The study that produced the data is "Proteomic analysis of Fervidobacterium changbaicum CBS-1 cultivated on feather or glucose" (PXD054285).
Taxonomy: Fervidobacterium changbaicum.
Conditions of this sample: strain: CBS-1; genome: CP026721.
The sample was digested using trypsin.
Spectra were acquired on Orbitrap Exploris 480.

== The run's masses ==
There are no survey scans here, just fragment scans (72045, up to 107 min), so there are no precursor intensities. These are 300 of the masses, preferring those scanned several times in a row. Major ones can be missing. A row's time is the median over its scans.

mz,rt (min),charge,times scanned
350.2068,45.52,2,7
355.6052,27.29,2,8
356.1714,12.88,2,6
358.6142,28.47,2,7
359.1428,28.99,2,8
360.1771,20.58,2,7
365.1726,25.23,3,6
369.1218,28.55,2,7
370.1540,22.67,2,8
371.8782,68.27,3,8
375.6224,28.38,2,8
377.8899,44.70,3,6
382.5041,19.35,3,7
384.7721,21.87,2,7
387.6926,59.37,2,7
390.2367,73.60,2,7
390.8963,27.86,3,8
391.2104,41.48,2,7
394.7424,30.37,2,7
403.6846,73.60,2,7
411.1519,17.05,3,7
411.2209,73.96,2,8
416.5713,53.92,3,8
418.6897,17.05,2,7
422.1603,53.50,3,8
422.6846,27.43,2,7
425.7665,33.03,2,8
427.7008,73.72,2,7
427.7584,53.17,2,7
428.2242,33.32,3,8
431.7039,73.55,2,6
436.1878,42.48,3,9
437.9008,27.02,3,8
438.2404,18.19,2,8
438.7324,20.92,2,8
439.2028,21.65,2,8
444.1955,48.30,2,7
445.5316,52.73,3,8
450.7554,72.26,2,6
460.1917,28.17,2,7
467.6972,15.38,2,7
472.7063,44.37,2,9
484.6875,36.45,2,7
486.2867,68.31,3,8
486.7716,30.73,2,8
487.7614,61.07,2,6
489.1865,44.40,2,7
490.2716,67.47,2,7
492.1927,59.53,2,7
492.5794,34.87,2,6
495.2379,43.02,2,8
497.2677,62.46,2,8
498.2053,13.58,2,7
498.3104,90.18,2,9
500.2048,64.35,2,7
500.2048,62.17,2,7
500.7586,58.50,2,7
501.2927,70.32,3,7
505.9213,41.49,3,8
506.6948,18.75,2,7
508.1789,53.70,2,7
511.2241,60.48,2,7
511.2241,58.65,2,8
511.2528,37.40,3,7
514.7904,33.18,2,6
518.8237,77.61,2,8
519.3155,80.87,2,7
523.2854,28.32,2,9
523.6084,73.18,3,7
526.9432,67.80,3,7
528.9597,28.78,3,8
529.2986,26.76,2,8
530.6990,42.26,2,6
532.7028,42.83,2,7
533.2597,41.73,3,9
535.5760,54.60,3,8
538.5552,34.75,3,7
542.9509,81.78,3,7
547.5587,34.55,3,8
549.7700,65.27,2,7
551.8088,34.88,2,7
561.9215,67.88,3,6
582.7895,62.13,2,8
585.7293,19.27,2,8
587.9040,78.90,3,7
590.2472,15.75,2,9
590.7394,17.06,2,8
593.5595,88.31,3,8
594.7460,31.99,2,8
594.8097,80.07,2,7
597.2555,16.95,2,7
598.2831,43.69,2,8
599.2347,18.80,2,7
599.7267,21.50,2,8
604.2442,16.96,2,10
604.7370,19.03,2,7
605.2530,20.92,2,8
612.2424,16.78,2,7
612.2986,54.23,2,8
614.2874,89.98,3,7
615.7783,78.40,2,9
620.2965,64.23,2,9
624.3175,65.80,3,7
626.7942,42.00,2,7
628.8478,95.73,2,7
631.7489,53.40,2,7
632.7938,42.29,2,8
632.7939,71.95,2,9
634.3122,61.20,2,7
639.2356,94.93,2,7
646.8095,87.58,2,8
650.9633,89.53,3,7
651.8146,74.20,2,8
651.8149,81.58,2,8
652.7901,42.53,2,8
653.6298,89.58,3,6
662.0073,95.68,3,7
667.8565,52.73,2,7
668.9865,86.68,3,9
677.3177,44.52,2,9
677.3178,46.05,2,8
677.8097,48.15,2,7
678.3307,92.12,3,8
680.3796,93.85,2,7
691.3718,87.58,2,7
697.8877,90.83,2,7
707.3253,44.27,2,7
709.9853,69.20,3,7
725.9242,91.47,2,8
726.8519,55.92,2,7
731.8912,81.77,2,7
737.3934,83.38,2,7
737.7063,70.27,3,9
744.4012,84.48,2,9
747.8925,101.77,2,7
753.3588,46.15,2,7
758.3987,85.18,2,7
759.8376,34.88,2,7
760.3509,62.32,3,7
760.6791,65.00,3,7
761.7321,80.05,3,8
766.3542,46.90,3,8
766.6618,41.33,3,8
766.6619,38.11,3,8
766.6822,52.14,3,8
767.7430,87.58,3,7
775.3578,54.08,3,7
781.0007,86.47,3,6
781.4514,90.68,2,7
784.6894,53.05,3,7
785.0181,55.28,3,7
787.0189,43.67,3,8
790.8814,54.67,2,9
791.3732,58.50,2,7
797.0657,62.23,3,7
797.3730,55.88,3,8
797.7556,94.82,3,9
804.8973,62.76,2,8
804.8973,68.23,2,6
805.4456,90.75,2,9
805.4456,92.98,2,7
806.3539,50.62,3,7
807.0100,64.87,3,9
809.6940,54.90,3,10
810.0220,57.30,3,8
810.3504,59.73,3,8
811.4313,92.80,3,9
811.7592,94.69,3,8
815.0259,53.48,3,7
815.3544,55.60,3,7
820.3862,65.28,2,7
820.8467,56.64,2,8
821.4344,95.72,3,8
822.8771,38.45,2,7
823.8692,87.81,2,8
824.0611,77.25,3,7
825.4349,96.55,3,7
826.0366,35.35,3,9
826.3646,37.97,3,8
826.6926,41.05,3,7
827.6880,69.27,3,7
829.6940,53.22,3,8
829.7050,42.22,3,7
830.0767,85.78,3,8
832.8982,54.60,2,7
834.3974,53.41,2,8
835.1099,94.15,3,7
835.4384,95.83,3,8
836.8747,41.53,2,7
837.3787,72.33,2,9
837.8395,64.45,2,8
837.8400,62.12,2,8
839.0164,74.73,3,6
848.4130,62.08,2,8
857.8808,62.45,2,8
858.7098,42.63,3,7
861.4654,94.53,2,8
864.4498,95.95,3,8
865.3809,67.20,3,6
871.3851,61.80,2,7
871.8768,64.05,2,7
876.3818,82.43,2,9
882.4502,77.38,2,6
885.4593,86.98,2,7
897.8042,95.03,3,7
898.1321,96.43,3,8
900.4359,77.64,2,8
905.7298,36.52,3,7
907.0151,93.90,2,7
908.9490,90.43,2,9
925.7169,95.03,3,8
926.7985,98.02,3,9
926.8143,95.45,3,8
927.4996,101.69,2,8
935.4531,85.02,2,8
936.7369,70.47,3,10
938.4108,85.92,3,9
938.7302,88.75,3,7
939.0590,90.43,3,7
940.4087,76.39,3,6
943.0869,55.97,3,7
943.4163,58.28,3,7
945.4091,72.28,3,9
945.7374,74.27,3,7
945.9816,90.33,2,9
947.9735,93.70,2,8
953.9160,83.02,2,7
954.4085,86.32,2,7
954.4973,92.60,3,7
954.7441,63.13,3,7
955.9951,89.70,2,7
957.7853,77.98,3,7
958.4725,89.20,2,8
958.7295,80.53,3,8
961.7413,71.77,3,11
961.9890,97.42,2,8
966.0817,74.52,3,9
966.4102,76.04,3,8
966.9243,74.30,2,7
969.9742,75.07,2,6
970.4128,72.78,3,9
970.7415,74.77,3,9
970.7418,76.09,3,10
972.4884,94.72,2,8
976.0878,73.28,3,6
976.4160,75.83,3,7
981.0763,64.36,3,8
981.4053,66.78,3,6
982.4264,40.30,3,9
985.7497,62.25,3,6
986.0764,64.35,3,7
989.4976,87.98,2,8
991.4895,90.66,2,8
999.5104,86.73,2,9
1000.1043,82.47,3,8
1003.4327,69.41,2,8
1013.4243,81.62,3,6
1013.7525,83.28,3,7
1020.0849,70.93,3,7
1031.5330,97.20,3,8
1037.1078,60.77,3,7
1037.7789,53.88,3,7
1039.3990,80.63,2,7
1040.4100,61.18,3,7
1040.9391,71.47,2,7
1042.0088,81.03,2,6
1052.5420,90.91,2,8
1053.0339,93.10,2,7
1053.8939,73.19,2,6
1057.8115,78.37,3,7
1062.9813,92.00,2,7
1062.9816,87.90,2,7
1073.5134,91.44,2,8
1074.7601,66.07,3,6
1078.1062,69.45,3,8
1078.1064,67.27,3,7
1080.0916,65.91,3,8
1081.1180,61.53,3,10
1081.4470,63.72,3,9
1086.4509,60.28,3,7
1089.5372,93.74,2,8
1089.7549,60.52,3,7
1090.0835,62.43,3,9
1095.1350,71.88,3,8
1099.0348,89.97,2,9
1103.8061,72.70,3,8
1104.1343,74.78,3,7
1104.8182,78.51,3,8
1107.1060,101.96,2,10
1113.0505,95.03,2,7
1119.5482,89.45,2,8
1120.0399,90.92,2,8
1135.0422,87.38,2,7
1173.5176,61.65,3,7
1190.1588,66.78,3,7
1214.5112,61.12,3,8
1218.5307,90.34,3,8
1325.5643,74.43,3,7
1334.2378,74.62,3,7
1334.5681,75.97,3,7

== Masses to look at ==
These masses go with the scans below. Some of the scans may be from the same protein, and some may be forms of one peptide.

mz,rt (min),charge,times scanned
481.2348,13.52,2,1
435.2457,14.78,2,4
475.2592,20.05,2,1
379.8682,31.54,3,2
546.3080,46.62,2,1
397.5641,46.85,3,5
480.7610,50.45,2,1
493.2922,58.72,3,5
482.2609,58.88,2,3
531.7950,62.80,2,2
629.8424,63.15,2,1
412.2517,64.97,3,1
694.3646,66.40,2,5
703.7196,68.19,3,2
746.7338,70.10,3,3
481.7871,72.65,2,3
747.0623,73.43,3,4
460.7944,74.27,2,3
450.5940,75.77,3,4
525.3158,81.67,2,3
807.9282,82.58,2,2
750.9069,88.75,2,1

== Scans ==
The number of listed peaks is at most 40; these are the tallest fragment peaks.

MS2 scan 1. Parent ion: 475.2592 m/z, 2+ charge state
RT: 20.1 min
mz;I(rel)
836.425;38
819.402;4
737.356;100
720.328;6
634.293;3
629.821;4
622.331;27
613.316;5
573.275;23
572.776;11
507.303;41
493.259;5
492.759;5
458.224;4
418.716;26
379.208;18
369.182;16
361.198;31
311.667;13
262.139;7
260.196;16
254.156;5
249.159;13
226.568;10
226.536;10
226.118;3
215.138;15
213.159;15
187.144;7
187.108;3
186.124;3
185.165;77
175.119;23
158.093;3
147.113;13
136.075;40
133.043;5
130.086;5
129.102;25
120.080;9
Annotation:
m/z 737.356: y6
m/z 185.165: a2
m/z 507.303: y4
m/z 836.425: y7
m/z 361.198: y3-H2O
m/z 622.331: y5
m/z 418.716: y7^2+
m/z 175.119: y1
m/z 379.208: y3
m/z 369.182: y6^2+
m/z 213.159: b2
m/z 311.667: y5^2+
m/z 120.080: imm F
m/z 720.328: y6-NH3
m/z 254.156: y4^2+
m/z 458.224: VDDK internal
m/z 819.402: y7-NH3
m/z 186.124: KG internal
m/z 158.093: y1-NH3
Plausible peptides: {"IVDDKGFR": "99%"}
From: Uncharacterized protein (CBS1_04960, A0ABX5QRW9)

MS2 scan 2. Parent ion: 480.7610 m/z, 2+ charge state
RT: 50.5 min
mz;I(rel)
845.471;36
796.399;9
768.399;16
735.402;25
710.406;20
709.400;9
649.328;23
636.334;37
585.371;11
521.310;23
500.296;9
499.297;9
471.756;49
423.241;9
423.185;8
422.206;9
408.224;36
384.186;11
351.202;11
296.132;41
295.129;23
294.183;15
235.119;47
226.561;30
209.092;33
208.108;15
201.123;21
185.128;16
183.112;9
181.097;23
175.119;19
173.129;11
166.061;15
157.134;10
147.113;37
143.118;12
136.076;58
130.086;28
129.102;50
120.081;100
Annotation:
m/z 120.081: imm F
m/z 129.102: y1-H2O
m/z 471.756: parent-H2O^2+
m/z 147.113: y1
m/z 636.334: y6
m/z 408.224: y4
m/z 209.092: b2-NH3
m/z 130.086: y1-NH3
m/z 735.402: y7
m/z 649.328: b7-H2O
m/z 521.310: y5
m/z 294.183: y2
m/z 208.108: b2-H2O
m/z 351.202: y3
m/z 796.399: b8-H2O
m/z 422.206: b4-H2O
m/z 423.185: b4-NH3
Plausible peptides: {"QPVDLGGFK": "99%"}
From: Uncharacterized protein (CBS1_04960, A0ABX5QRW9)

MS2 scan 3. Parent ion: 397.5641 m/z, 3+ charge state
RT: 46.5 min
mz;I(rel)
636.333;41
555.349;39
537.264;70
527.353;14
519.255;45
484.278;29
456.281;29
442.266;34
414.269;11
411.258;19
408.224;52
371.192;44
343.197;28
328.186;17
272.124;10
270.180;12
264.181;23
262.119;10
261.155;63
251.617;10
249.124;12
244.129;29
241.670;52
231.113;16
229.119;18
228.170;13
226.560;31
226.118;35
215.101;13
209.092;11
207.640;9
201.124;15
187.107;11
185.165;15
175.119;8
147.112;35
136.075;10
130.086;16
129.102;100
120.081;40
Annotation:
m/z 129.102: y1-H2O
m/z 537.264: y4
m/z 261.155: y2
m/z 408.224: y3
m/z 519.255: y4-H2O
m/z 636.333: y5
m/z 120.081: imm F
m/z 555.349: b5
m/z 147.112: y1
m/z 442.266: b4
m/z 456.281: KDVL internal
m/z 244.129: y2-NH3
m/z 343.197: b3
m/z 229.119: VE internal
m/z 328.186: DVL internal
m/z 130.086: y1-NH3
m/z 201.124: VE-CO internal
m/z 527.353: a5
m/z 215.101: DV internal
m/z 228.170: b2
m/z 187.107: DV-CO internal
m/z 414.269: a4
m/z 262.119: FN internal
Plausible peptides: {"VKDVLVEFNK": "99%"}
From: Uncharacterized protein (CBS1_04960, A0ABX5QRW9)

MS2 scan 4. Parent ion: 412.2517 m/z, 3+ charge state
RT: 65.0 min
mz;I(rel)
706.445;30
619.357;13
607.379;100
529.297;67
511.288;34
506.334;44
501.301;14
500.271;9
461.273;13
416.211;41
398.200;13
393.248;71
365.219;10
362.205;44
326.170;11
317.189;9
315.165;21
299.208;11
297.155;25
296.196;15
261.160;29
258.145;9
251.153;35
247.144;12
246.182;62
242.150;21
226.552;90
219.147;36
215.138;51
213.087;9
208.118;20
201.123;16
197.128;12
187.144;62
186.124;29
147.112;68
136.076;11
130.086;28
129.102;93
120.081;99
Annotation:
m/z 607.379: y5
m/z 120.081: imm F
m/z 129.102: y1-H2O
m/z 393.248: y3
m/z 147.112: y1
m/z 529.297: b5
m/z 246.182: y2
m/z 187.144: TI-CO internal
m/z 215.138: TI internal
m/z 506.334: y4
m/z 362.205: TLF internal
m/z 416.211: b4
m/z 219.147: FV-CO internal
m/z 511.288: b5-H2O
m/z 706.445: y6
m/z 186.124: b2
m/z 261.160: LF internal
m/z 130.086: y1-NH3
m/z 297.155: b3-H2O
m/z 315.165: b3
m/z 201.123: VT internal
m/z 501.301: a5
m/z 398.200: b4-H2O
m/z 461.273: VTLF internal
m/z 247.144: FV internal
m/z 197.128: y3^2+
m/z 258.145: KE internal
Plausible peptides: {"GKETIVTLFVK": "99%"}
From: Uncharacterized protein (CBS1_04960, A0ABX5QRW9)

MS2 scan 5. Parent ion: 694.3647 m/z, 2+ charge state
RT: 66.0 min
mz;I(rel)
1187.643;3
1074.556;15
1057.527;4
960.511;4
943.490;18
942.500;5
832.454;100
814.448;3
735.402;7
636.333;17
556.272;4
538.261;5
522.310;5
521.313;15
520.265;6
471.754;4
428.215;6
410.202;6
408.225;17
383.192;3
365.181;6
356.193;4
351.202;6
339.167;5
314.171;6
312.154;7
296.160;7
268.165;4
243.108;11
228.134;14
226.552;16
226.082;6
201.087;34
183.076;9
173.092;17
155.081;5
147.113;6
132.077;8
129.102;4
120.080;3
Against scan 2, the neutral mass is about 427.21 Da heavier. Shared peaks include scan 2's y1, y3, y4, y6 and y7.
Annotation:
m/z 832.454: y8
m/z 201.087: b2
m/z 943.490: y9-NH3
m/z 636.333: y6
m/z 173.092: a2
m/z 408.225: y4
m/z 1074.556: y10
m/z 228.134: LN internal
m/z 243.108: NQ internal
m/z 183.076: b2-H2O
m/z 296.160: b3-H2O
m/z 735.402: y7
m/z 312.154: PVD internal
m/z 314.171: b3
m/z 410.202: b4-H2O
m/z 147.113: y1
m/z 351.202: y3
m/z 428.215: b4
m/z 538.261: b5-H2O
m/z 942.500: y9-H2O
m/z 471.754: y9-H2O^2+
m/z 129.102: y1-H2O
m/z 356.193: LNQ internal
m/z 960.511: y9
m/z 1057.527: y10-NH3
m/z 556.272: b5
m/z 1187.643: y11
m/z 814.448: y8-H2O
m/z 120.080: imm F
Plausible peptides: {"EALNQPVDLGGFK": "99%"}
From: Uncharacterized protein (CBS1_04960, A0ABX5QRW9)

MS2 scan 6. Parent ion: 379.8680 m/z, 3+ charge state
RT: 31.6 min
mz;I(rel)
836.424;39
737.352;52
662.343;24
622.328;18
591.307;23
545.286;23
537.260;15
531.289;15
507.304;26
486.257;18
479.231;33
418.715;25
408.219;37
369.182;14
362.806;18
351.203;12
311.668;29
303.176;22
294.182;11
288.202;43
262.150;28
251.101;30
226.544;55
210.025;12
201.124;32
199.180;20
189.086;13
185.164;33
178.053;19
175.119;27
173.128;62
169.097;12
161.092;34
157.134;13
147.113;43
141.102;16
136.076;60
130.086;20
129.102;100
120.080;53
Compared with scan 1, the neutral mass is about 188.08 Da heavier. Recurring here: that scan's y1, y4, y5, y5^2+, y6, y6^2+, y7 and y7^2+.
Annotation:
m/z 120.080: imm F
m/z 737.352: y6
m/z 836.424: y7
m/z 161.092: a2
m/z 311.668: y5^2+
m/z 175.119: y1
m/z 507.304: y4
m/z 418.715: y7^2+
m/z 622.328: y5
m/z 369.182: y6^2+
m/z 189.086: b2
Plausible peptides: {"TSIVDDKGFR": "99%"}
From: Uncharacterized protein (CBS1_04960, A0ABX5QRW9)

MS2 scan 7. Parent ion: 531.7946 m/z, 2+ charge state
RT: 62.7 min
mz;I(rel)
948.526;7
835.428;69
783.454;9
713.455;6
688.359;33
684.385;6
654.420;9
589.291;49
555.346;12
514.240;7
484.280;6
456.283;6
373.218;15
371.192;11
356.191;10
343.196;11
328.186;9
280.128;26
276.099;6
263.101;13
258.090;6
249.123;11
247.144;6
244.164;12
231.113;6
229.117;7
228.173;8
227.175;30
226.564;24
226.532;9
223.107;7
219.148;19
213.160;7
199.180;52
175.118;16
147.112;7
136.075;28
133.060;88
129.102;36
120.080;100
Against scan 3, the neutral mass is about 128.10 Da lighter. The peaks in common include scan 3's b2, b3 and b5. Shifted by that mass: that scan's y2 to 133.060 (y1 here), y3 to 280.128 (y2 here).
Annotation:
m/z 120.080: imm F
m/z 133.060: y1
m/z 835.428: y7
m/z 280.128: y2
m/z 263.101: y2-NH3
m/z 555.346: b5
m/z 343.196: b3
m/z 328.186: DVL internal
m/z 783.454: b7
m/z 654.420: b6
m/z 228.173: b2
m/z 229.117: VE internal
m/z 213.160: VL internal
m/z 456.283: KDVL internal
Plausible peptides: {"VKDVLVEFN": "99%"}
From: Uncharacterized protein (CBS1_04960, A0ABX5QRW9)

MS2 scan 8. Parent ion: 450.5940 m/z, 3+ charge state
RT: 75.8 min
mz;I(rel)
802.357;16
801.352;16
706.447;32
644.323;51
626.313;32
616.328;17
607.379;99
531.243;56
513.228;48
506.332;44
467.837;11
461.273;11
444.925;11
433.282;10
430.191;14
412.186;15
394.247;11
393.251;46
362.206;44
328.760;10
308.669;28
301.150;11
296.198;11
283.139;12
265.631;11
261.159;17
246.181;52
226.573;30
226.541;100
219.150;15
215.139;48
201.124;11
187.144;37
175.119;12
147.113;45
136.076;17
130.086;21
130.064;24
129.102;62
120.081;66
Compared with scan 4, this peptide measures about 115.03 Da heavier. Recurring here: scan 4's y1, y2, y3, y4, y5 and y6. Moved by the same mass: scan 4's b2 to 301.150 (b3 here), b3 to 430.191 (b4 here), b4 to 531.243 (b5 here), b5 to 644.323 (b6 here).
Annotation:
m/z 607.379: y5
m/z 120.081: imm F
m/z 129.102: y1-H2O
m/z 531.243: b5
m/z 246.181: y2
m/z 644.323: b6
m/z 215.139: TI internal
m/z 513.228: b5-H2O
m/z 393.251: y3
m/z 147.113: y1
m/z 362.206: TLF internal
m/z 506.332: y4
m/z 187.144: TI-CO internal
m/z 706.447: y6
m/z 626.313: b6-H2O
m/z 130.086: y1-NH3
m/z 261.159: LF internal
m/z 616.328: a6
m/z 412.186: b4-H2O
m/z 430.191: b4
m/z 283.139: b3-H2O
m/z 461.273: VTLF internal
m/z 201.124: VT internal
m/z 301.150: b3
Plausible peptides: {"DGKETIVTLFVK": "99%"}
From: Uncharacterized protein (CBS1_04960, A0ABX5QRW9)

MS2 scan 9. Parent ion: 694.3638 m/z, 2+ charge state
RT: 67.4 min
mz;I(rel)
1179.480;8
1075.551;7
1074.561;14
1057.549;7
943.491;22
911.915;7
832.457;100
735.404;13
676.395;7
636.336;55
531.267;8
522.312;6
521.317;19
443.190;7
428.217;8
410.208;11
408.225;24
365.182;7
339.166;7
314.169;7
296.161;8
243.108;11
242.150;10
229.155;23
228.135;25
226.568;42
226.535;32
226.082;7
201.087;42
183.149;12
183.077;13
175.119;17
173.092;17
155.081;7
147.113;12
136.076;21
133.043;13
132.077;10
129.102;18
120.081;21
The same precursor as scan 5. Shared peaks include scan 5's b3, b4, y1, y4, y6, y7, y8 and y10.
Annotation:
m/z 832.457: y8
m/z 636.336: y6
m/z 201.087: b2
m/z 228.135: LN internal
m/z 408.225: y4
m/z 943.491: y9-NH3
m/z 120.081: imm F
m/z 521.317: y5
m/z 129.102: y1-H2O
m/z 173.092: a2
m/z 1074.561: y10
m/z 183.077: b2-H2O
m/z 735.404: y7
m/z 147.113: y1
m/z 410.208: b4-H2O
m/z 243.108: NQ internal
m/z 428.217: b4
m/z 296.161: b3-H2O
m/z 314.169: b3
Plausible peptides: {"EALNQPVDLGGFK": "99%"}
From: Uncharacterized protein (CBS1_04960, A0ABX5QRW9)

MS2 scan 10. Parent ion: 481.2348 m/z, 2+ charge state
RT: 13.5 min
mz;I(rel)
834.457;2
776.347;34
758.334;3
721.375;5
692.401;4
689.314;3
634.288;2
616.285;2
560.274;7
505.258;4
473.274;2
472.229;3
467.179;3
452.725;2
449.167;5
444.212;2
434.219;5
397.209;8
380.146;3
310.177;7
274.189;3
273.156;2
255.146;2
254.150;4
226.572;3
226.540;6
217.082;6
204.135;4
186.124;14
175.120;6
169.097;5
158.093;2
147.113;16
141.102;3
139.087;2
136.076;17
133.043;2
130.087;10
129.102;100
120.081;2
Annotation:
m/z 129.102: y1-H2O
m/z 776.347: y6
m/z 136.076: imm Y
m/z 147.113: y1
m/z 186.124: b2
m/z 130.087: y1-NH3
m/z 397.209: y3
m/z 310.177: y2
m/z 560.274: y4
m/z 217.082: SE internal
m/z 169.097: b2-NH3
m/z 758.334: y6-H2O
m/z 467.179: SEYS internal
m/z 689.314: y5
m/z 380.146: SEY internal
m/z 472.229: parent-H2O^2+
m/z 634.288: b6-H2O
m/z 273.156: b3
m/z 255.146: b3-H2O
m/z 452.725: y7^2+
m/z 444.212: y7-NH3^2+
Plausible peptides: {"GKSEYSYK": "99%"}
From: Uncharacterized protein (CBS1_04960, A0ABX5QRW9)

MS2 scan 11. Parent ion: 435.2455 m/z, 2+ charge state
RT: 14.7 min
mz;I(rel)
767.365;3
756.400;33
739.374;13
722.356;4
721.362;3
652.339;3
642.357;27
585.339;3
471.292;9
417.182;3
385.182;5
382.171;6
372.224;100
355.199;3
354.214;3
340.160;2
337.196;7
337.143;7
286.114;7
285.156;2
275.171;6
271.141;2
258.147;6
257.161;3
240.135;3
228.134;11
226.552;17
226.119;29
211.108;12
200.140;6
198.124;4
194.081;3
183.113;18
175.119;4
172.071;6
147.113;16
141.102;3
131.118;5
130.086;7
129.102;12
Annotation:
m/z 372.224: y3
m/z 756.400: y7
m/z 226.119: PQ internal
m/z 642.357: y6
m/z 147.113: y1
m/z 739.374: y7-NH3
m/z 211.108: b2-NH3
m/z 129.102: y1-H2O
m/z 228.134: b2
m/z 471.292: y4
m/z 130.086: y1-NH3
m/z 286.114: NGN internal
m/z 382.171: b4-NH3
m/z 258.147: y2-NH3
m/z 275.171: y2
m/z 172.071: NG internal
m/z 200.140: a2
m/z 385.182: NGNV internal
m/z 198.124: PQ-CO internal
m/z 354.214: y3-H2O
m/z 355.199: y3-NH3
m/z 585.339: y5
m/z 257.161: a3
m/z 271.141: GNV internal
m/z 285.156: b3
Plausible peptides: {"LNGNVPQK": "99%"}
From: Uncharacterized protein (CBS1_04960, A0ABX5QRW9)

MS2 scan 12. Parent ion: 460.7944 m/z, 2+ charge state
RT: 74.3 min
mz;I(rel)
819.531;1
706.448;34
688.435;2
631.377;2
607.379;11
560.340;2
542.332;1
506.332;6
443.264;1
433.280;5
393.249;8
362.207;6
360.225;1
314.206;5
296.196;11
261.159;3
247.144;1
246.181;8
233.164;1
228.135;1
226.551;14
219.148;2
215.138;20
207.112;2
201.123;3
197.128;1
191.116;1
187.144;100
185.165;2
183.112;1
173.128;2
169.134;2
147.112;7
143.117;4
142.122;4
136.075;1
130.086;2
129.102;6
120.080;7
Against scan 4, this peptide measures about 314.16 Da lighter. Shared peaks include scan 4's y1, y2, y3, y4, y5 and y6. Shifted by that mass: that scan's b5 to 215.138 (b2 here).
Annotation:
m/z 187.144: a2
m/z 706.448: y6
m/z 215.138: b2
m/z 607.379: y5
m/z 296.196: b3-H2O
m/z 246.181: y2
m/z 393.249: y3
m/z 147.112: y1
m/z 120.080: imm F
m/z 362.207: TLF internal
m/z 506.332: y4
m/z 129.102: y1-H2O
m/z 314.206: b3
m/z 201.123: VT internal
m/z 261.159: LF internal
m/z 130.086: y1-NH3
m/z 219.148: FV-CO internal
m/z 688.435: y6-H2O
m/z 173.128: VT-CO internal
m/z 197.128: b2-H2O
m/z 233.164: LF-CO internal
m/z 183.112: VT-H2O internal
m/z 360.225: LFV internal
m/z 247.144: FV internal
m/z 819.531: y7
Plausible peptides: {"TIVTLFVK": "99%"}
From: Uncharacterized protein (CBS1_04960, A0ABX5QRW9)

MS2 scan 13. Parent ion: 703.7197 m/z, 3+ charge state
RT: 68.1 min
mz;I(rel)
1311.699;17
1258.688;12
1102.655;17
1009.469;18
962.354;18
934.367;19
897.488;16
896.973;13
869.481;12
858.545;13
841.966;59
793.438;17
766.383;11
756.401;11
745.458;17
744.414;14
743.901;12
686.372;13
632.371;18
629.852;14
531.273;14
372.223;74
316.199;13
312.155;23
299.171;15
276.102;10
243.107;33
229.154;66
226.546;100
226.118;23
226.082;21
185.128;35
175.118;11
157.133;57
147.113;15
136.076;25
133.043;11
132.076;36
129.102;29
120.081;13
Compared with scan 11, the neutral mass is about 1239.66 Da heavier. Shared peaks include that scan's y1, y3 and y7.
Annotation:
m/z 372.223: y3
m/z 841.966: y16^2+
m/z 157.133: a2
m/z 185.128: b2
m/z 129.102: y1-H2O
m/z 312.155: PVD internal
m/z 793.438: y15^2+
m/z 897.488: y17-NH3^2+
m/z 299.171: b3
m/z 147.113: y1
m/z 629.852: y12^2+
m/z 120.081: imm F
m/z 743.901: y14^2+
m/z 1258.688: y12
m/z 869.481: y8
m/z 756.401: y7
Plausible peptides: {"ALNQPVDLGGFKLNGNVPQK": "99%"}
From: Uncharacterized protein (CBS1_04960, A0ABX5QRW9)

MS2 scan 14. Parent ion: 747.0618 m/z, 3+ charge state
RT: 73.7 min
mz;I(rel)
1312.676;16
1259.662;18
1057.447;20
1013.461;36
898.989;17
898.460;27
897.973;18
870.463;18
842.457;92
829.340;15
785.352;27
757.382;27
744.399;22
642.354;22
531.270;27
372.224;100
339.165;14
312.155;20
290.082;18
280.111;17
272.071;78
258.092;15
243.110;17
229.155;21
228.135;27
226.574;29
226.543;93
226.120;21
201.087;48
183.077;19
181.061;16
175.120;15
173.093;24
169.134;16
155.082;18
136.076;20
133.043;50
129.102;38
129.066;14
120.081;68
Annotation:
m/z 372.224: y3
m/z 842.457: y16^2+
m/z 120.081: imm F
m/z 201.087: b2
m/z 129.102: y1-H2O
m/z 757.382: y7
m/z 228.135: LGG internal
m/z 173.093: a2
m/z 642.354: y6
m/z 744.399: y14^2+
m/z 312.155: PVD internal
m/z 183.077: b2-H2O
m/z 897.973: y17-NH3^2+
m/z 870.463: y8
m/z 1259.662: y12
Plausible peptides: {"EALNQPVDLGGFKLN(deam)GNVPQK": "90%"}
From: Uncharacterized protein (CBS1_04960, A0ABX5QRW9)

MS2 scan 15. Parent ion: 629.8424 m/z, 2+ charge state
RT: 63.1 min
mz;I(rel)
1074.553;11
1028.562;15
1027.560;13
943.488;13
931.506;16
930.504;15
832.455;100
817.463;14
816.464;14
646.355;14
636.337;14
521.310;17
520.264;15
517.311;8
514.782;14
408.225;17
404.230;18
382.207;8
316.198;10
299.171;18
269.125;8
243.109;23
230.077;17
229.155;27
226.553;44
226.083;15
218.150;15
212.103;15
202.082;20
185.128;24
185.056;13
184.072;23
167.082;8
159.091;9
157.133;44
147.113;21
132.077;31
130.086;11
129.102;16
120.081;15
Relative to scan 9, the neutral mass is about 129.04 Da lighter. Shared peaks include that scan's y1, y4, y5, y6, y8 and y10. Moved by the same mass: that scan's b3 to 185.128 (b2 here), b4 to 299.171 (b3 here).
Annotation:
m/z 832.455: y8
m/z 157.133: a2
m/z 185.128: b2
m/z 243.109: NQ internal
m/z 147.113: y1
m/z 299.171: b3
m/z 521.310: y5
m/z 408.225: y4
m/z 129.102: y1-H2O
m/z 120.081: imm F
m/z 636.337: y6
m/z 943.488: y9-NH3
m/z 1074.553: y10
m/z 130.086: y1-NH3
Plausible peptides: {"ALNQPVDLGGFK": "99%"}
From: Uncharacterized protein (CBS1_04960, A0ABX5QRW9)

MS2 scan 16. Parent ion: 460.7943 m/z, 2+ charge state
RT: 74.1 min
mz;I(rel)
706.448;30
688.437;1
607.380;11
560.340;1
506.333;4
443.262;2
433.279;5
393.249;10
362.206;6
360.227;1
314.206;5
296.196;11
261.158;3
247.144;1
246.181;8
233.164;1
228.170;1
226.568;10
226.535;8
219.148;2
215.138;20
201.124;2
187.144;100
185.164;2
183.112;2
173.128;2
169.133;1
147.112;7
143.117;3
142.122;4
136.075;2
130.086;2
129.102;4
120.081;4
The same precursor as scan 12 and at about the same time. Recurring here: that scan's b2, b3, y1, y2, y3, y4, y5 and y6.
Annotation:
m/z 187.144: a2
m/z 706.448: y6
m/z 215.138: b2
m/z 296.196: b3-H2O
m/z 607.380: y5
m/z 393.249: y3
m/z 246.181: y2
m/z 147.112: y1
m/z 362.206: TLF internal
m/z 314.206: b3
m/z 506.333: y4
m/z 129.102: y1-H2O
m/z 120.081: imm F
m/z 261.158: LF internal
m/z 130.086: y1-NH3
m/z 201.124: VT internal
m/z 219.148: FV-CO internal
m/z 173.128: VT-CO internal
m/z 183.112: VT-H2O internal
m/z 247.144: FV internal
m/z 233.164: LF-CO internal
m/z 688.437: y6-H2O
m/z 228.170: y2-H2O
m/z 360.227: LFV internal
Plausible peptides: {"TIVTLFVK": "99%"}
From: Uncharacterized protein (CBS1_04960, A0ABX5QRW9)

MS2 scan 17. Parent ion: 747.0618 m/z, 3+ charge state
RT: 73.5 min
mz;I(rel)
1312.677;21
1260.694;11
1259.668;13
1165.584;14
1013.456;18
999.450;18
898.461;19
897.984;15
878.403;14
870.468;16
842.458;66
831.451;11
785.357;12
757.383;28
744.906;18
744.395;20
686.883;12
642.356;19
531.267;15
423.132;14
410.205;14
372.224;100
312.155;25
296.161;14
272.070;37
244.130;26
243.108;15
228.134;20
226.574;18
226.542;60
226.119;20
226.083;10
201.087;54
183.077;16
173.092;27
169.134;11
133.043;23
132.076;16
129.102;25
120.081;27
Same precursor as scan 14 and at about the same time. The peaks in common include scan 14's b2, y3, y6, y7, y8, y12, y14^2+ and y16^2+.
Annotation:
m/z 372.224: y3
m/z 842.458: y16^2+
m/z 201.087: b2
m/z 757.383: y7
m/z 173.092: a2
m/z 120.081: imm F
m/z 129.102: y1-H2O
m/z 312.155: PVD internal
m/z 228.134: LN internal
m/z 744.395: y14^2+
m/z 226.119: QP internal
m/z 642.356: y6
m/z 183.077: b2-H2O
m/z 870.468: y8
m/z 243.108: NQ internal
m/z 296.161: b3-H2O
m/z 410.205: b4-H2O
m/z 1259.668: y12
m/z 686.883: y13^2+
Plausible peptides: {"EALNQPVDLGGFKLN(deam)GNVPQK": "90%"}
From: Uncharacterized protein (CBS1_04960, A0ABX5QRW9)

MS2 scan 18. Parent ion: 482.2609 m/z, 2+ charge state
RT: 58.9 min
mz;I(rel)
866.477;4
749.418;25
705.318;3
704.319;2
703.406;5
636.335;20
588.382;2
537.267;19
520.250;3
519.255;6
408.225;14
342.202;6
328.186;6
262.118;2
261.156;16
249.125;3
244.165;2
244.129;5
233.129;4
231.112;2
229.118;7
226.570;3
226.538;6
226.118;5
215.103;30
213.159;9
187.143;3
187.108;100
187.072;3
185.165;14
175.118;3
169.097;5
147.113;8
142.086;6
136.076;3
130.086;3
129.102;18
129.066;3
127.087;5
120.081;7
Compared with scan 3, this peptide measures about 227.16 Da lighter. Shared peaks include scan 3's y1, y2, y3, y4 and y5. Moved by the same mass: scan 3's b4 to 215.103 (b2 here), b5 to 328.186 (b3 here).
Annotation:
m/z 187.108: a2
m/z 215.103: b2
m/z 749.418: y6
m/z 636.335: y5
m/z 537.267: y4
m/z 129.102: y1-H2O
m/z 261.156: y2
m/z 185.165: VL-CO internal
m/z 408.225: y3
m/z 213.159: VL internal
m/z 147.113: y1
m/z 120.081: imm F
m/z 229.118: VE internal
m/z 519.255: y4-H2O
m/z 342.202: LVE internal
m/z 328.186: b3
m/z 244.129: y2-NH3
m/z 130.086: y1-NH3
m/z 262.118: FN internal
Plausible peptides: {"DVLVEFNK": "99%"}
From: Uncharacterized protein (CBS1_04960, A0ABX5QRW9)

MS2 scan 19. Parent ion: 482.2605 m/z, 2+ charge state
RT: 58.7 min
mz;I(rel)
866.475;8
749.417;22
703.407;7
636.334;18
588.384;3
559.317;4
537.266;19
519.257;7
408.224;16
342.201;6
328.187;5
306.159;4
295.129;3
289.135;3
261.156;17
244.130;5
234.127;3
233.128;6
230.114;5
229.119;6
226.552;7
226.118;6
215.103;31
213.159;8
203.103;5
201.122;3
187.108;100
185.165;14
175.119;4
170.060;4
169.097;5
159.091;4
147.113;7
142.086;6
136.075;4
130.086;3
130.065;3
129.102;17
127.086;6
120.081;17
The same precursor as scan 18 and at about the same time. Recurring here: scan 18's b2, b3, y1, y2, y3, y4, y5 and y6.
Annotation:
m/z 187.108: a2
m/z 215.103: b2
m/z 749.417: y6
m/z 537.266: y4
m/z 636.334: y5
m/z 261.156: y2
m/z 120.081: imm F
m/z 129.102: y1-H2O
m/z 408.224: y3
m/z 185.165: VL-CO internal
m/z 213.159: VL internal
m/z 147.113: y1
m/z 519.257: y4-H2O
m/z 342.201: LVE internal
m/z 229.119: VE internal
m/z 328.187: b3
m/z 244.130: y2-NH3
m/z 201.122: VE-CO internal
m/z 130.086: y1-NH3
Plausible peptides: {"DVLVEFNK": "99%"}
From: Uncharacterized protein (CBS1_04960, A0ABX5QRW9)

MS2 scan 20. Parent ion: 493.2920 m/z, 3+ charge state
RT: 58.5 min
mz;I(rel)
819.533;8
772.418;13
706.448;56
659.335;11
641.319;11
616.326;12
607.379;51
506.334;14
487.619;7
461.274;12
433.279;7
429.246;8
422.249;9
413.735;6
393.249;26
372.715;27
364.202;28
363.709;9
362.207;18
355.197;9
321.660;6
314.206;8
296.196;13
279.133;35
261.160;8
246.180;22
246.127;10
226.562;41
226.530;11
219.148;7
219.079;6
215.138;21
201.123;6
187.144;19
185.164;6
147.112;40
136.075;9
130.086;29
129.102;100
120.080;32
Against scan 8, this peptide measures about 128.09 Da heavier. Shared peaks include that scan's y1, y2, y3, y4, y5 and y6. Moved by the same mass: scan 8's b3 to 429.246 (b4 here), b5 to 659.335 (b6 here), b6 to 772.418 (b7 here).
Annotation:
m/z 129.102: y1-H2O
m/z 706.448: y6
m/z 607.379: y5
m/z 147.112: y1
m/z 120.080: imm F
m/z 130.086: y1-NH3
m/z 393.249: y3
m/z 246.180: y2
m/z 215.138: TI internal
m/z 187.144: TI-CO internal
m/z 362.207: TLF internal
m/z 506.334: y4
m/z 772.418: b7
m/z 296.196: TIV-H2O internal
m/z 461.274: VTLF internal
m/z 659.335: b6
m/z 641.319: b6-H2O
m/z 429.246: b4
m/z 314.206: TIV internal
m/z 819.533: y7
m/z 261.160: LF internal
m/z 487.619: parent-NH3^3+
m/z 201.123: VT internal
m/z 321.660: b6-NH3^2+
Plausible peptides: {"KDGKETIVTLFVK": "99%"}
From: Uncharacterized protein (CBS1_04960, A0ABX5QRW9)

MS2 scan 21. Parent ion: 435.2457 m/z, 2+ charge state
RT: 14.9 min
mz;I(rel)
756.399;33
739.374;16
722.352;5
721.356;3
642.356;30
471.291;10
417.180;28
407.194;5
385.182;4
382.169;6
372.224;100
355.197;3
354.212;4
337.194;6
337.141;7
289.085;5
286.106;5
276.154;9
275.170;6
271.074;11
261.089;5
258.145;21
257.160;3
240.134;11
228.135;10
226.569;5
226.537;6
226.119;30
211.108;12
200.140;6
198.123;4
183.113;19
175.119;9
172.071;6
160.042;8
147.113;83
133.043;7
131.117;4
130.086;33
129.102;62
The same precursor as scan 11 and at about the same time. Recurring here: scan 11's b2, y1, y2, y3, y4, y6 and y7.
Annotation:
m/z 372.224: y3
m/z 147.113: y1
m/z 129.102: y1-H2O
m/z 130.086: y1-NH3
m/z 756.399: y7
m/z 226.119: PQ internal
m/z 642.356: y6
m/z 258.145: y2-NH3
m/z 739.374: y7-NH3
m/z 211.108: b2-NH3
m/z 228.135: b2
m/z 471.291: y4
m/z 200.140: a2
m/z 275.170: y2
m/z 382.169: b4-NH3
m/z 172.071: NG internal
m/z 354.212: y3-H2O
m/z 385.182: NGNV internal
m/z 198.123: PQ-CO internal
m/z 257.160: a3
m/z 355.197: y3-NH3
Plausible peptides: {"LNGNVPQK": "99%"}
From: Uncharacterized protein (CBS1_04960, A0ABX5QRW9)

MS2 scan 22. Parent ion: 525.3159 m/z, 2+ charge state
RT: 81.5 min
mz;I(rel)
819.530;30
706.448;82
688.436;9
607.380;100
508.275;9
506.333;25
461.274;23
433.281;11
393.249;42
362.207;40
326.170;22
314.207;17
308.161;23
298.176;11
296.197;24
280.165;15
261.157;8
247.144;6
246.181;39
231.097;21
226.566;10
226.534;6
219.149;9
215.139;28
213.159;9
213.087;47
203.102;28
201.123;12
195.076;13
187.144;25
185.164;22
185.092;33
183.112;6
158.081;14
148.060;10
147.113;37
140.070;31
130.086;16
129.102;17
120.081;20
Compared with scan 12, this peptide measures about 129.04 Da heavier. Shared peaks include that scan's y1, y2, y3, y4, y5, y6 and y7.
Annotation:
m/z 607.380: y5
m/z 706.448: y6
m/z 213.087: b2-H2O
m/z 393.249: y3
m/z 362.207: TLF internal
m/z 246.181: y2
m/z 147.113: y1
m/z 819.530: y7
m/z 215.139: TI internal
m/z 203.102: a2
m/z 506.333: y4
m/z 187.144: TI-CO internal
m/z 296.197: TIV-H2O internal
m/z 461.274: VTLF internal
m/z 326.170: b3-H2O
m/z 185.164: IV-CO internal
m/z 231.097: b2
m/z 120.081: imm F
m/z 129.102: y1-H2O
m/z 314.207: TIV internal
m/z 130.086: y1-NH3
m/z 201.123: VT internal
m/z 213.159: IV internal
m/z 688.436: y6-H2O
m/z 219.149: FV-CO internal
m/z 183.112: VT-H2O internal
m/z 247.144: FV internal
Plausible peptides: {"ETIVTLFVK": "99%"}
From: Uncharacterized protein (CBS1_04960, A0ABX5QRW9)

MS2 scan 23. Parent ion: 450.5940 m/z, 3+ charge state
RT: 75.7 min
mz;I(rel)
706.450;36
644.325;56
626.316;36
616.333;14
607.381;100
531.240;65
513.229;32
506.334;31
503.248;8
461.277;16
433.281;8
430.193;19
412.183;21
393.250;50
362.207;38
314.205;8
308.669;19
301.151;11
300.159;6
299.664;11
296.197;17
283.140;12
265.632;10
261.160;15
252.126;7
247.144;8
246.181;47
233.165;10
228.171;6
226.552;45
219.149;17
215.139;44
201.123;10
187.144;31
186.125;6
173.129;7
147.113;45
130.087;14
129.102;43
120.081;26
The same precursor as scan 8 and at about the same time. The peaks in common include that scan's b5, b6, y1, y2, y3, y4, y5 and y6.
Annotation:
m/z 607.381: y5
m/z 531.240: b5
m/z 644.325: b6
m/z 393.250: y3
m/z 246.181: y2
m/z 147.113: y1
m/z 215.139: TI internal
m/z 129.102: y1-H2O
m/z 362.207: TLF internal
m/z 626.316: b6-H2O
m/z 706.450: y6
m/z 513.229: b5-H2O
m/z 506.334: y4
m/z 187.144: TI-CO internal
m/z 120.081: imm F
m/z 412.183: b4-H2O
m/z 430.193: b4
m/z 296.197: TIV-H2O internal
m/z 219.149: FV-CO internal
m/z 461.277: VTLF internal
m/z 261.160: LF internal
m/z 130.087: y1-NH3
m/z 616.333: a6
m/z 283.140: b3-H2O
m/z 301.151: b3
m/z 201.123: VT internal
m/z 233.165: LF-CO internal
m/z 314.205: TIV internal
m/z 247.144: FV internal
m/z 503.248: a5
m/z 173.129: VT-CO internal
m/z 228.171: y2-H2O
m/z 186.125: GK internal
Plausible peptides: {"DGKETIVTLFVK": "99%"}
From: Uncharacterized protein (CBS1_04960, A0ABX5QRW9)

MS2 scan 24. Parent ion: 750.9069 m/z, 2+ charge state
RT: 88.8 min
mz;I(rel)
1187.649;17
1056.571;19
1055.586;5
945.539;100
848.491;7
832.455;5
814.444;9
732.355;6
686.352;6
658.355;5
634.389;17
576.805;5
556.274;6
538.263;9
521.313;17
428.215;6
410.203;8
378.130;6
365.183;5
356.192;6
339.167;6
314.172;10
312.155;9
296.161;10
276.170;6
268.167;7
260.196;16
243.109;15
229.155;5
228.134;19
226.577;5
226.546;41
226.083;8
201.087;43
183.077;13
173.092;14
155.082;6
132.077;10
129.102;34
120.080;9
Against scan 5, this peptide measures about 113.08 Da heavier. Recurring here: that scan's b2, b3, b4 and b5. Shifted by that mass: scan 5's y1 to 260.196 (y2 here), y4 to 521.313 (y5 here), y7 to 848.491 (y8 here), y8 to 945.539 (y9 here), y10 to 1187.649 (y11 here).
Annotation:
m/z 945.539: y9
m/z 201.087: b2
m/z 228.134: LN internal
m/z 1056.571: y10-NH3
m/z 521.313: y5
m/z 634.389: y6
m/z 1187.649: y11
m/z 260.196: y2
m/z 243.109: NQ internal
m/z 173.092: a2
m/z 183.077: b2-H2O
m/z 314.172: b3
m/z 296.161: b3-H2O
m/z 120.080: imm F
m/z 312.155: PVD internal
m/z 538.263: b5-H2O
m/z 410.203: b4-H2O
m/z 848.491: y8
m/z 356.192: LNQ internal
m/z 428.215: b4
m/z 276.170: FK internal
m/z 556.274: b5
m/z 1055.586: y10-H2O
Plausible peptides: {"EALNQPVDLGGFKL": "99%"}
From: Uncharacterized protein (CBS1_04960, A0ABX5QRW9)

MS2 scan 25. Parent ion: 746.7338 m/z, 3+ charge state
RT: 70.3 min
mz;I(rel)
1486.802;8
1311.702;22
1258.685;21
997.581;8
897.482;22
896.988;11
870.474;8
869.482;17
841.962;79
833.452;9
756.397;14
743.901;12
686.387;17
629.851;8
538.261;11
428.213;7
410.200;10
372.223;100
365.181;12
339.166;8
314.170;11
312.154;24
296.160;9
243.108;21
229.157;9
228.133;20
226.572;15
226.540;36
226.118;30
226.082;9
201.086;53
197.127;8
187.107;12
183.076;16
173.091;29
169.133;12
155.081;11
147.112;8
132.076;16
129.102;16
Compared with scan 14, the neutral mass is about 0.98 Da lighter. Recurring here: that scan's b2 and y3. Moved by the same mass, divided by the ion's charge: scan 14's y7 to 756.397, y8 to 869.482, y12 to 1258.685, y14^2+ to 743.901, y16^2+ to 841.962.
Annotation:
m/z 372.223: y3
m/z 841.962: y16^2+
m/z 201.086: b2
m/z 226.118: QP internal
m/z 173.091: a2
m/z 312.154: PVD internal
m/z 897.482: y17-NH3^2+
m/z 1258.685: y12
m/z 243.108: NQ internal
m/z 228.133: LN internal
m/z 869.482: y8
m/z 686.387: y13^2+
m/z 183.076: b2-H2O
m/z 129.102: y1-H2O
m/z 756.397: y7
m/z 743.901: y14^2+
m/z 169.133: PV-CO internal
m/z 896.988: y17-H2O^2+
m/z 314.170: b3
m/z 538.261: b5-H2O
m/z 410.200: b4-H2O
m/z 296.160: b3-H2O
m/z 833.452: y16-NH3^2+
m/z 147.112: y1
m/z 629.851: y12^2+
m/z 997.581: y9
m/z 1486.802: y14
m/z 197.127: PV internal
m/z 428.213: b4
Plausible peptides: {"EALNQPVDLGGFKLNGNVPQK": "99%"}
From: Uncharacterized protein (CBS1_04960, A0ABX5QRW9)

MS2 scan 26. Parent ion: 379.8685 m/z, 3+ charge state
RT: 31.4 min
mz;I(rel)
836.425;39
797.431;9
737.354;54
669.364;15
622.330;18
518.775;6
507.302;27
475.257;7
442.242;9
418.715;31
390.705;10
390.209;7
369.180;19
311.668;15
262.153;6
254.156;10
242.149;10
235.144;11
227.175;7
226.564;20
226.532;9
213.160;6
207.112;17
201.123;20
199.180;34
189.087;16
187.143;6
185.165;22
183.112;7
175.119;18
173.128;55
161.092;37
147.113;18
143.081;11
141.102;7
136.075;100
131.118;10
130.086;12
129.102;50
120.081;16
Same precursor as scan 6 and at about the same time. Shared peaks include scan 6's y1, y4, y5, y5^2+, y6, y6^2+, y7 and y7^2+.
Annotation:
m/z 737.354: y6
m/z 836.425: y7
m/z 161.092: a2
m/z 418.715: y7^2+
m/z 507.302: y4
m/z 369.180: y6^2+
m/z 622.330: y5
m/z 175.119: y1
m/z 120.081: imm F
m/z 189.087: b2
m/z 311.668: y5^2+
m/z 254.156: y4^2+
m/z 475.257: y8^2+
m/z 518.775: y9^2+
Plausible peptides: {"TSIVDDKGFR": "99%"}
From: Uncharacterized protein (CBS1_04960, A0ABX5QRW9)

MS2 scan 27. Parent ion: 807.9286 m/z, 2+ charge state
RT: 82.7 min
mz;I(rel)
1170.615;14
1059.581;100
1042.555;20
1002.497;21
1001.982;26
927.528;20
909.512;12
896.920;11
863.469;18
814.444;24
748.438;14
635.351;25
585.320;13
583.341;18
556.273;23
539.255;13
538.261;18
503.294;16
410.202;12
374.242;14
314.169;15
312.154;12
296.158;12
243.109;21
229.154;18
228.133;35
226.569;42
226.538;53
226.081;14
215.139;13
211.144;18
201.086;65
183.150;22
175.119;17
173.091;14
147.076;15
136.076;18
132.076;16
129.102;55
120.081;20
Against scan 24, the neutral mass is about 114.04 Da heavier. Shared peaks include that scan's b2, b3 and b5. Shifted by that mass: scan 24's y2 to 374.242 (y3 here), y5 to 635.351 (y6 here), y6 to 748.438 (y7 here), y9 to 1059.581 (y10 here).
Annotation:
m/z 1059.581: y10
m/z 201.086: b2
m/z 228.133: y2-H2O
m/z 635.351: y6
m/z 556.273: b5
m/z 243.109: NQ internal
m/z 120.081: imm F
m/z 1042.555: y10-NH3
m/z 863.469: y8
m/z 538.261: b5-H2O
m/z 503.294: y4-H2O
m/z 314.169: b3
m/z 374.242: y3
m/z 173.091: a2
m/z 1170.615: y11-NH3
m/z 748.438: y7
m/z 539.255: b5-NH3
m/z 585.320: y11-H2O^2+
m/z 410.202: b4-H2O
m/z 312.154: PVD internal
m/z 296.158: b3-H2O
Plausible peptides: {"EALNQPVDLGGFKLN": "99%"}
From: Uncharacterized protein (CBS1_04960, A0ABX5QRW9)

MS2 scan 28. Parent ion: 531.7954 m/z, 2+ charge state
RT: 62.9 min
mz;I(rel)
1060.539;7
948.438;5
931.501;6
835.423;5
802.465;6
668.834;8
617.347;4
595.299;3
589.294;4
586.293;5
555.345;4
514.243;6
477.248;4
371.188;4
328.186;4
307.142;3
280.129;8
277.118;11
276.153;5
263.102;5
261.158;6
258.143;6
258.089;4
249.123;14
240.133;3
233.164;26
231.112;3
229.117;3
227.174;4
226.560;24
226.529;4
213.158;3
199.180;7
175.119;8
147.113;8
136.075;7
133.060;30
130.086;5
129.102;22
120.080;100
Same precursor as scan 7 and at about the same time. Recurring here: that scan's b5, y1, y2 and y7.
Annotation:
m/z 120.080: imm F
m/z 133.060: y1
m/z 280.129: y2
m/z 263.102: y2-NH3
m/z 835.423: y7
m/z 555.345: b5
m/z 328.186: DVL internal
Plausible peptides: {"VKDVLVEFN": "98%"}
From: Uncharacterized protein (CBS1_04960, A0ABX5QRW9)

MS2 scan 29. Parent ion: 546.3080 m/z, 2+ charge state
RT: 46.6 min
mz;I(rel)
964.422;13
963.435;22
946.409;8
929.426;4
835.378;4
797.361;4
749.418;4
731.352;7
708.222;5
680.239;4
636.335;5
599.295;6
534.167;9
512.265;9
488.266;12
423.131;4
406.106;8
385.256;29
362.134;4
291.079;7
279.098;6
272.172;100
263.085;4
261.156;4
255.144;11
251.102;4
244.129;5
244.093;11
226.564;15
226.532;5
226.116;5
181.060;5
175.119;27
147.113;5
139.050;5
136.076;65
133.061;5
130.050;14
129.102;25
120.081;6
Compared with scan 3, the neutral mass is about 99.07 Da lighter. The peaks in common include scan 3's y1, y2 and y5. Shifted by that mass: scan 3's b3 to 244.129 (b2 here).
Annotation:
m/z 129.102: y1-H2O
m/z 120.081: imm F
m/z 226.116: b2-H2O
m/z 636.335: y5
m/z 147.113: y1
m/z 244.129: b2
m/z 749.418: y6
m/z 261.156: y2
Plausible peptides: {"KDVLVEFNK": "85%"}
From: Uncharacterized protein (CBS1_04960, A0ABX5QRW9)

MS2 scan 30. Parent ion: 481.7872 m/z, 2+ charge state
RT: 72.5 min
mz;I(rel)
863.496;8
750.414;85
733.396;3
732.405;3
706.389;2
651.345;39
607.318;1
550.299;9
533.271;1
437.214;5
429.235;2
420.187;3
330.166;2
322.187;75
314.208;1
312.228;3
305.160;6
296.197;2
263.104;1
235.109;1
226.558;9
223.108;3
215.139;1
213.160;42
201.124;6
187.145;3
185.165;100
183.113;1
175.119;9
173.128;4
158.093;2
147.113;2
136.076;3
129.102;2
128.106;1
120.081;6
Annotation:
m/z 185.165: a2
m/z 750.414: y6
m/z 322.187: y2
m/z 213.160: b2
m/z 651.345: y5
m/z 175.119: y1
m/z 550.299: y4
m/z 863.496: y7
m/z 120.081: imm F
m/z 305.160: y2-NH3
m/z 201.124: VT internal
m/z 437.214: y3
m/z 173.128: VT-CO internal
m/z 732.405: y6-H2O
m/z 420.187: y3-NH3
m/z 312.228: b3
m/z 187.145: TL-CO internal
m/z 296.197: IVT-H2O internal
m/z 330.166: TLD internal
m/z 158.093: y1-NH3
m/z 429.235: VTLD internal
m/z 533.271: y4-NH3
m/z 183.113: VT-H2O internal
m/z 215.139: TL internal
m/z 235.109: DF-CO internal
m/z 263.104: DF internal
m/z 314.208: IVT internal
Plausible peptides: {"VIVTLDFR": "99%"}
From: Uncharacterized protein (CBS1_04960, A0ABX5QRW9)

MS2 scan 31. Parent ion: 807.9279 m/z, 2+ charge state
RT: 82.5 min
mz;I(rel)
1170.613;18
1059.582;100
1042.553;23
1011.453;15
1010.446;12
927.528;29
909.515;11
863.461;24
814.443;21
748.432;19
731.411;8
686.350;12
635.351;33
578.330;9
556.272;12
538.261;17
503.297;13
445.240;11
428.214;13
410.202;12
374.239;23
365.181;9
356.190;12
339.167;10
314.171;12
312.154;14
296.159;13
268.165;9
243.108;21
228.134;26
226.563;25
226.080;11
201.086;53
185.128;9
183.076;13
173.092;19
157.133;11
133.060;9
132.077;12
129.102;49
Same precursor as scan 27 and at about the same time. Shared peaks include scan 27's b2, b3, b5, y3, y6, y7, y8 and y10.
Annotation:
m/z 1059.582: y10
m/z 201.086: b2
m/z 635.351: y6
m/z 228.134: y2-H2O
m/z 863.461: y8
m/z 374.239: y3
m/z 1042.553: y10-NH3
m/z 243.108: NQ internal
m/z 748.432: y7
m/z 173.092: a2
m/z 1170.613: y11-NH3
m/z 538.261: b5-H2O
m/z 312.154: PVD internal
m/z 428.214: b4
m/z 296.159: b3-H2O
m/z 503.297: y4-H2O
m/z 183.076: b2-H2O
m/z 410.202: b4-H2O
m/z 556.272: b5
m/z 314.171: b3
m/z 356.190: LNQ internal
m/z 157.133: AL-CO internal
m/z 133.060: y1
m/z 185.128: AL internal
m/z 578.330: y5
m/z 731.411: y7-NH3
Plausible peptides: {"EALNQPVDLGGFKLN": "99%"}
From: Uncharacterized protein (CBS1_04960, A0ABX5QRW9)

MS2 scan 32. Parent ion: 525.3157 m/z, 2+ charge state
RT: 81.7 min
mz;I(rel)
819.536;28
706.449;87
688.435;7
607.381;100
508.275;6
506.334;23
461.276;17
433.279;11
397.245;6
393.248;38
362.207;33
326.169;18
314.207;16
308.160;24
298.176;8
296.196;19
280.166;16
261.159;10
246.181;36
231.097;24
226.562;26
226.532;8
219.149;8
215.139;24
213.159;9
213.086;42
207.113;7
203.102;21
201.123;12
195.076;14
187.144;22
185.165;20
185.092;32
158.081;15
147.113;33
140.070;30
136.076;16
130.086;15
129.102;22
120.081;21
The same precursor as scan 22 and at about the same time. Shared peaks include that scan's b2, y1, y2, y3, y4, y5, y6 and y7.
Annotation:
m/z 607.381: y5
m/z 706.449: y6
m/z 213.086: b2-H2O
m/z 393.248: y3
m/z 246.181: y2
m/z 147.113: y1
m/z 362.207: TLF internal
m/z 819.536: y7
m/z 215.139: TI internal
m/z 231.097: b2
m/z 506.334: y4
m/z 187.144: TI-CO internal
m/z 129.102: y1-H2O
m/z 120.081: imm F
m/z 203.102: a2
m/z 185.165: IV-CO internal
m/z 296.196: TIV-H2O internal
m/z 326.169: b3-H2O
m/z 461.276: VTLF internal
m/z 314.207: TIV internal
m/z 130.086: y1-NH3
m/z 201.123: VT internal
m/z 261.159: LF internal
m/z 213.159: IV internal
m/z 688.435: y6-H2O
Plausible peptides: {"ETIVTLFVK": "99%"}
From: Uncharacterized protein (CBS1_04960, A0ABX5QRW9)

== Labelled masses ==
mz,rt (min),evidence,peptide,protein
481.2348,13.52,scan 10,GKSEYSYK,Uncharacterized protein (A0ABX5QRW9)
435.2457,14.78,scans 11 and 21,LNGNVPQK,Uncharacterized protein (A0ABX5QRW9)
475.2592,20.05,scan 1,IVDDKGFR,Uncharacterized protein (A0ABX5QRW9)
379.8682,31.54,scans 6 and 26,TSIVDDKGFR,Uncharacterized protein (A0ABX5QRW9)
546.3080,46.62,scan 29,KDVLVEFNK,Uncharacterized protein (A0ABX5QRW9)
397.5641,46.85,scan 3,VKDVLVEFNK,Uncharacterized protein (A0ABX5QRW9)
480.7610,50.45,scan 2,QPVDLGGFK,Uncharacterized protein (A0ABX5QRW9)
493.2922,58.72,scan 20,KDGKETIVTLFVK,Uncharacterized protein (A0ABX5QRW9)
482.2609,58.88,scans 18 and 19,DVLVEFNK,Uncharacterized protein (A0ABX5QRW9)
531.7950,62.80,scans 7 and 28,VKDVLVEFN,Uncharacterized protein (A0ABX5QRW9)
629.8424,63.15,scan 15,ALNQPVDLGGFK,Uncharacterized protein (A0ABX5QRW9)
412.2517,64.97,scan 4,GKETIVTLFVK,Uncharacterized protein (A0ABX5QRW9)
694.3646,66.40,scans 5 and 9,EALNQPVDLGGFK,Uncharacterized protein (A0ABX5QRW9)
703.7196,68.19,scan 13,ALNQPVDLGGFKLNGNVPQK,Uncharacterized protein (A0ABX5QRW9)
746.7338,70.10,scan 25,EALNQPVDLGGFKLNGNVPQK,Uncharacterized protein (A0ABX5QRW9)
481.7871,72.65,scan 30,VIVTLDFR,Uncharacterized protein (A0ABX5QRW9)
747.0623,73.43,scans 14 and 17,EALNQPVDLGGFKLN(deam)GNVPQK,Uncharacterized protein (A0ABX5QRW9)
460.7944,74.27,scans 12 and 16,TIVTLFVK,Uncharacterized protein (A0ABX5QRW9)
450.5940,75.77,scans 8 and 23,DGKETIVTLFVK,Uncharacterized protein (A0ABX5QRW9)
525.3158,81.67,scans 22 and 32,ETIVTLFVK,Uncharacterized protein (A0ABX5QRW9)
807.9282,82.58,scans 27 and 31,EALNQPVDLGGFKLN,Uncharacterized protein (A0ABX5QRW9)
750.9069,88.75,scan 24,EALNQPVDLGGFKL,Uncharacterized protein (A0ABX5QRW9)

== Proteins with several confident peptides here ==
- Scans 1, 2, 3, 4, 5, 6, 7, 8, 9, 10, 11, 12, 13, 14, 15, 16, 17, 18, 19, 20, 21, 22, 23, 24, 25, 26, 27, 28, 29, 30, 31 and 32: 21 peptides of Uncharacterized protein (CBS1_04960, A0ABX5QRW9). These scans cover residues 292-314, 326-356 and 379-394 of its 521 residues.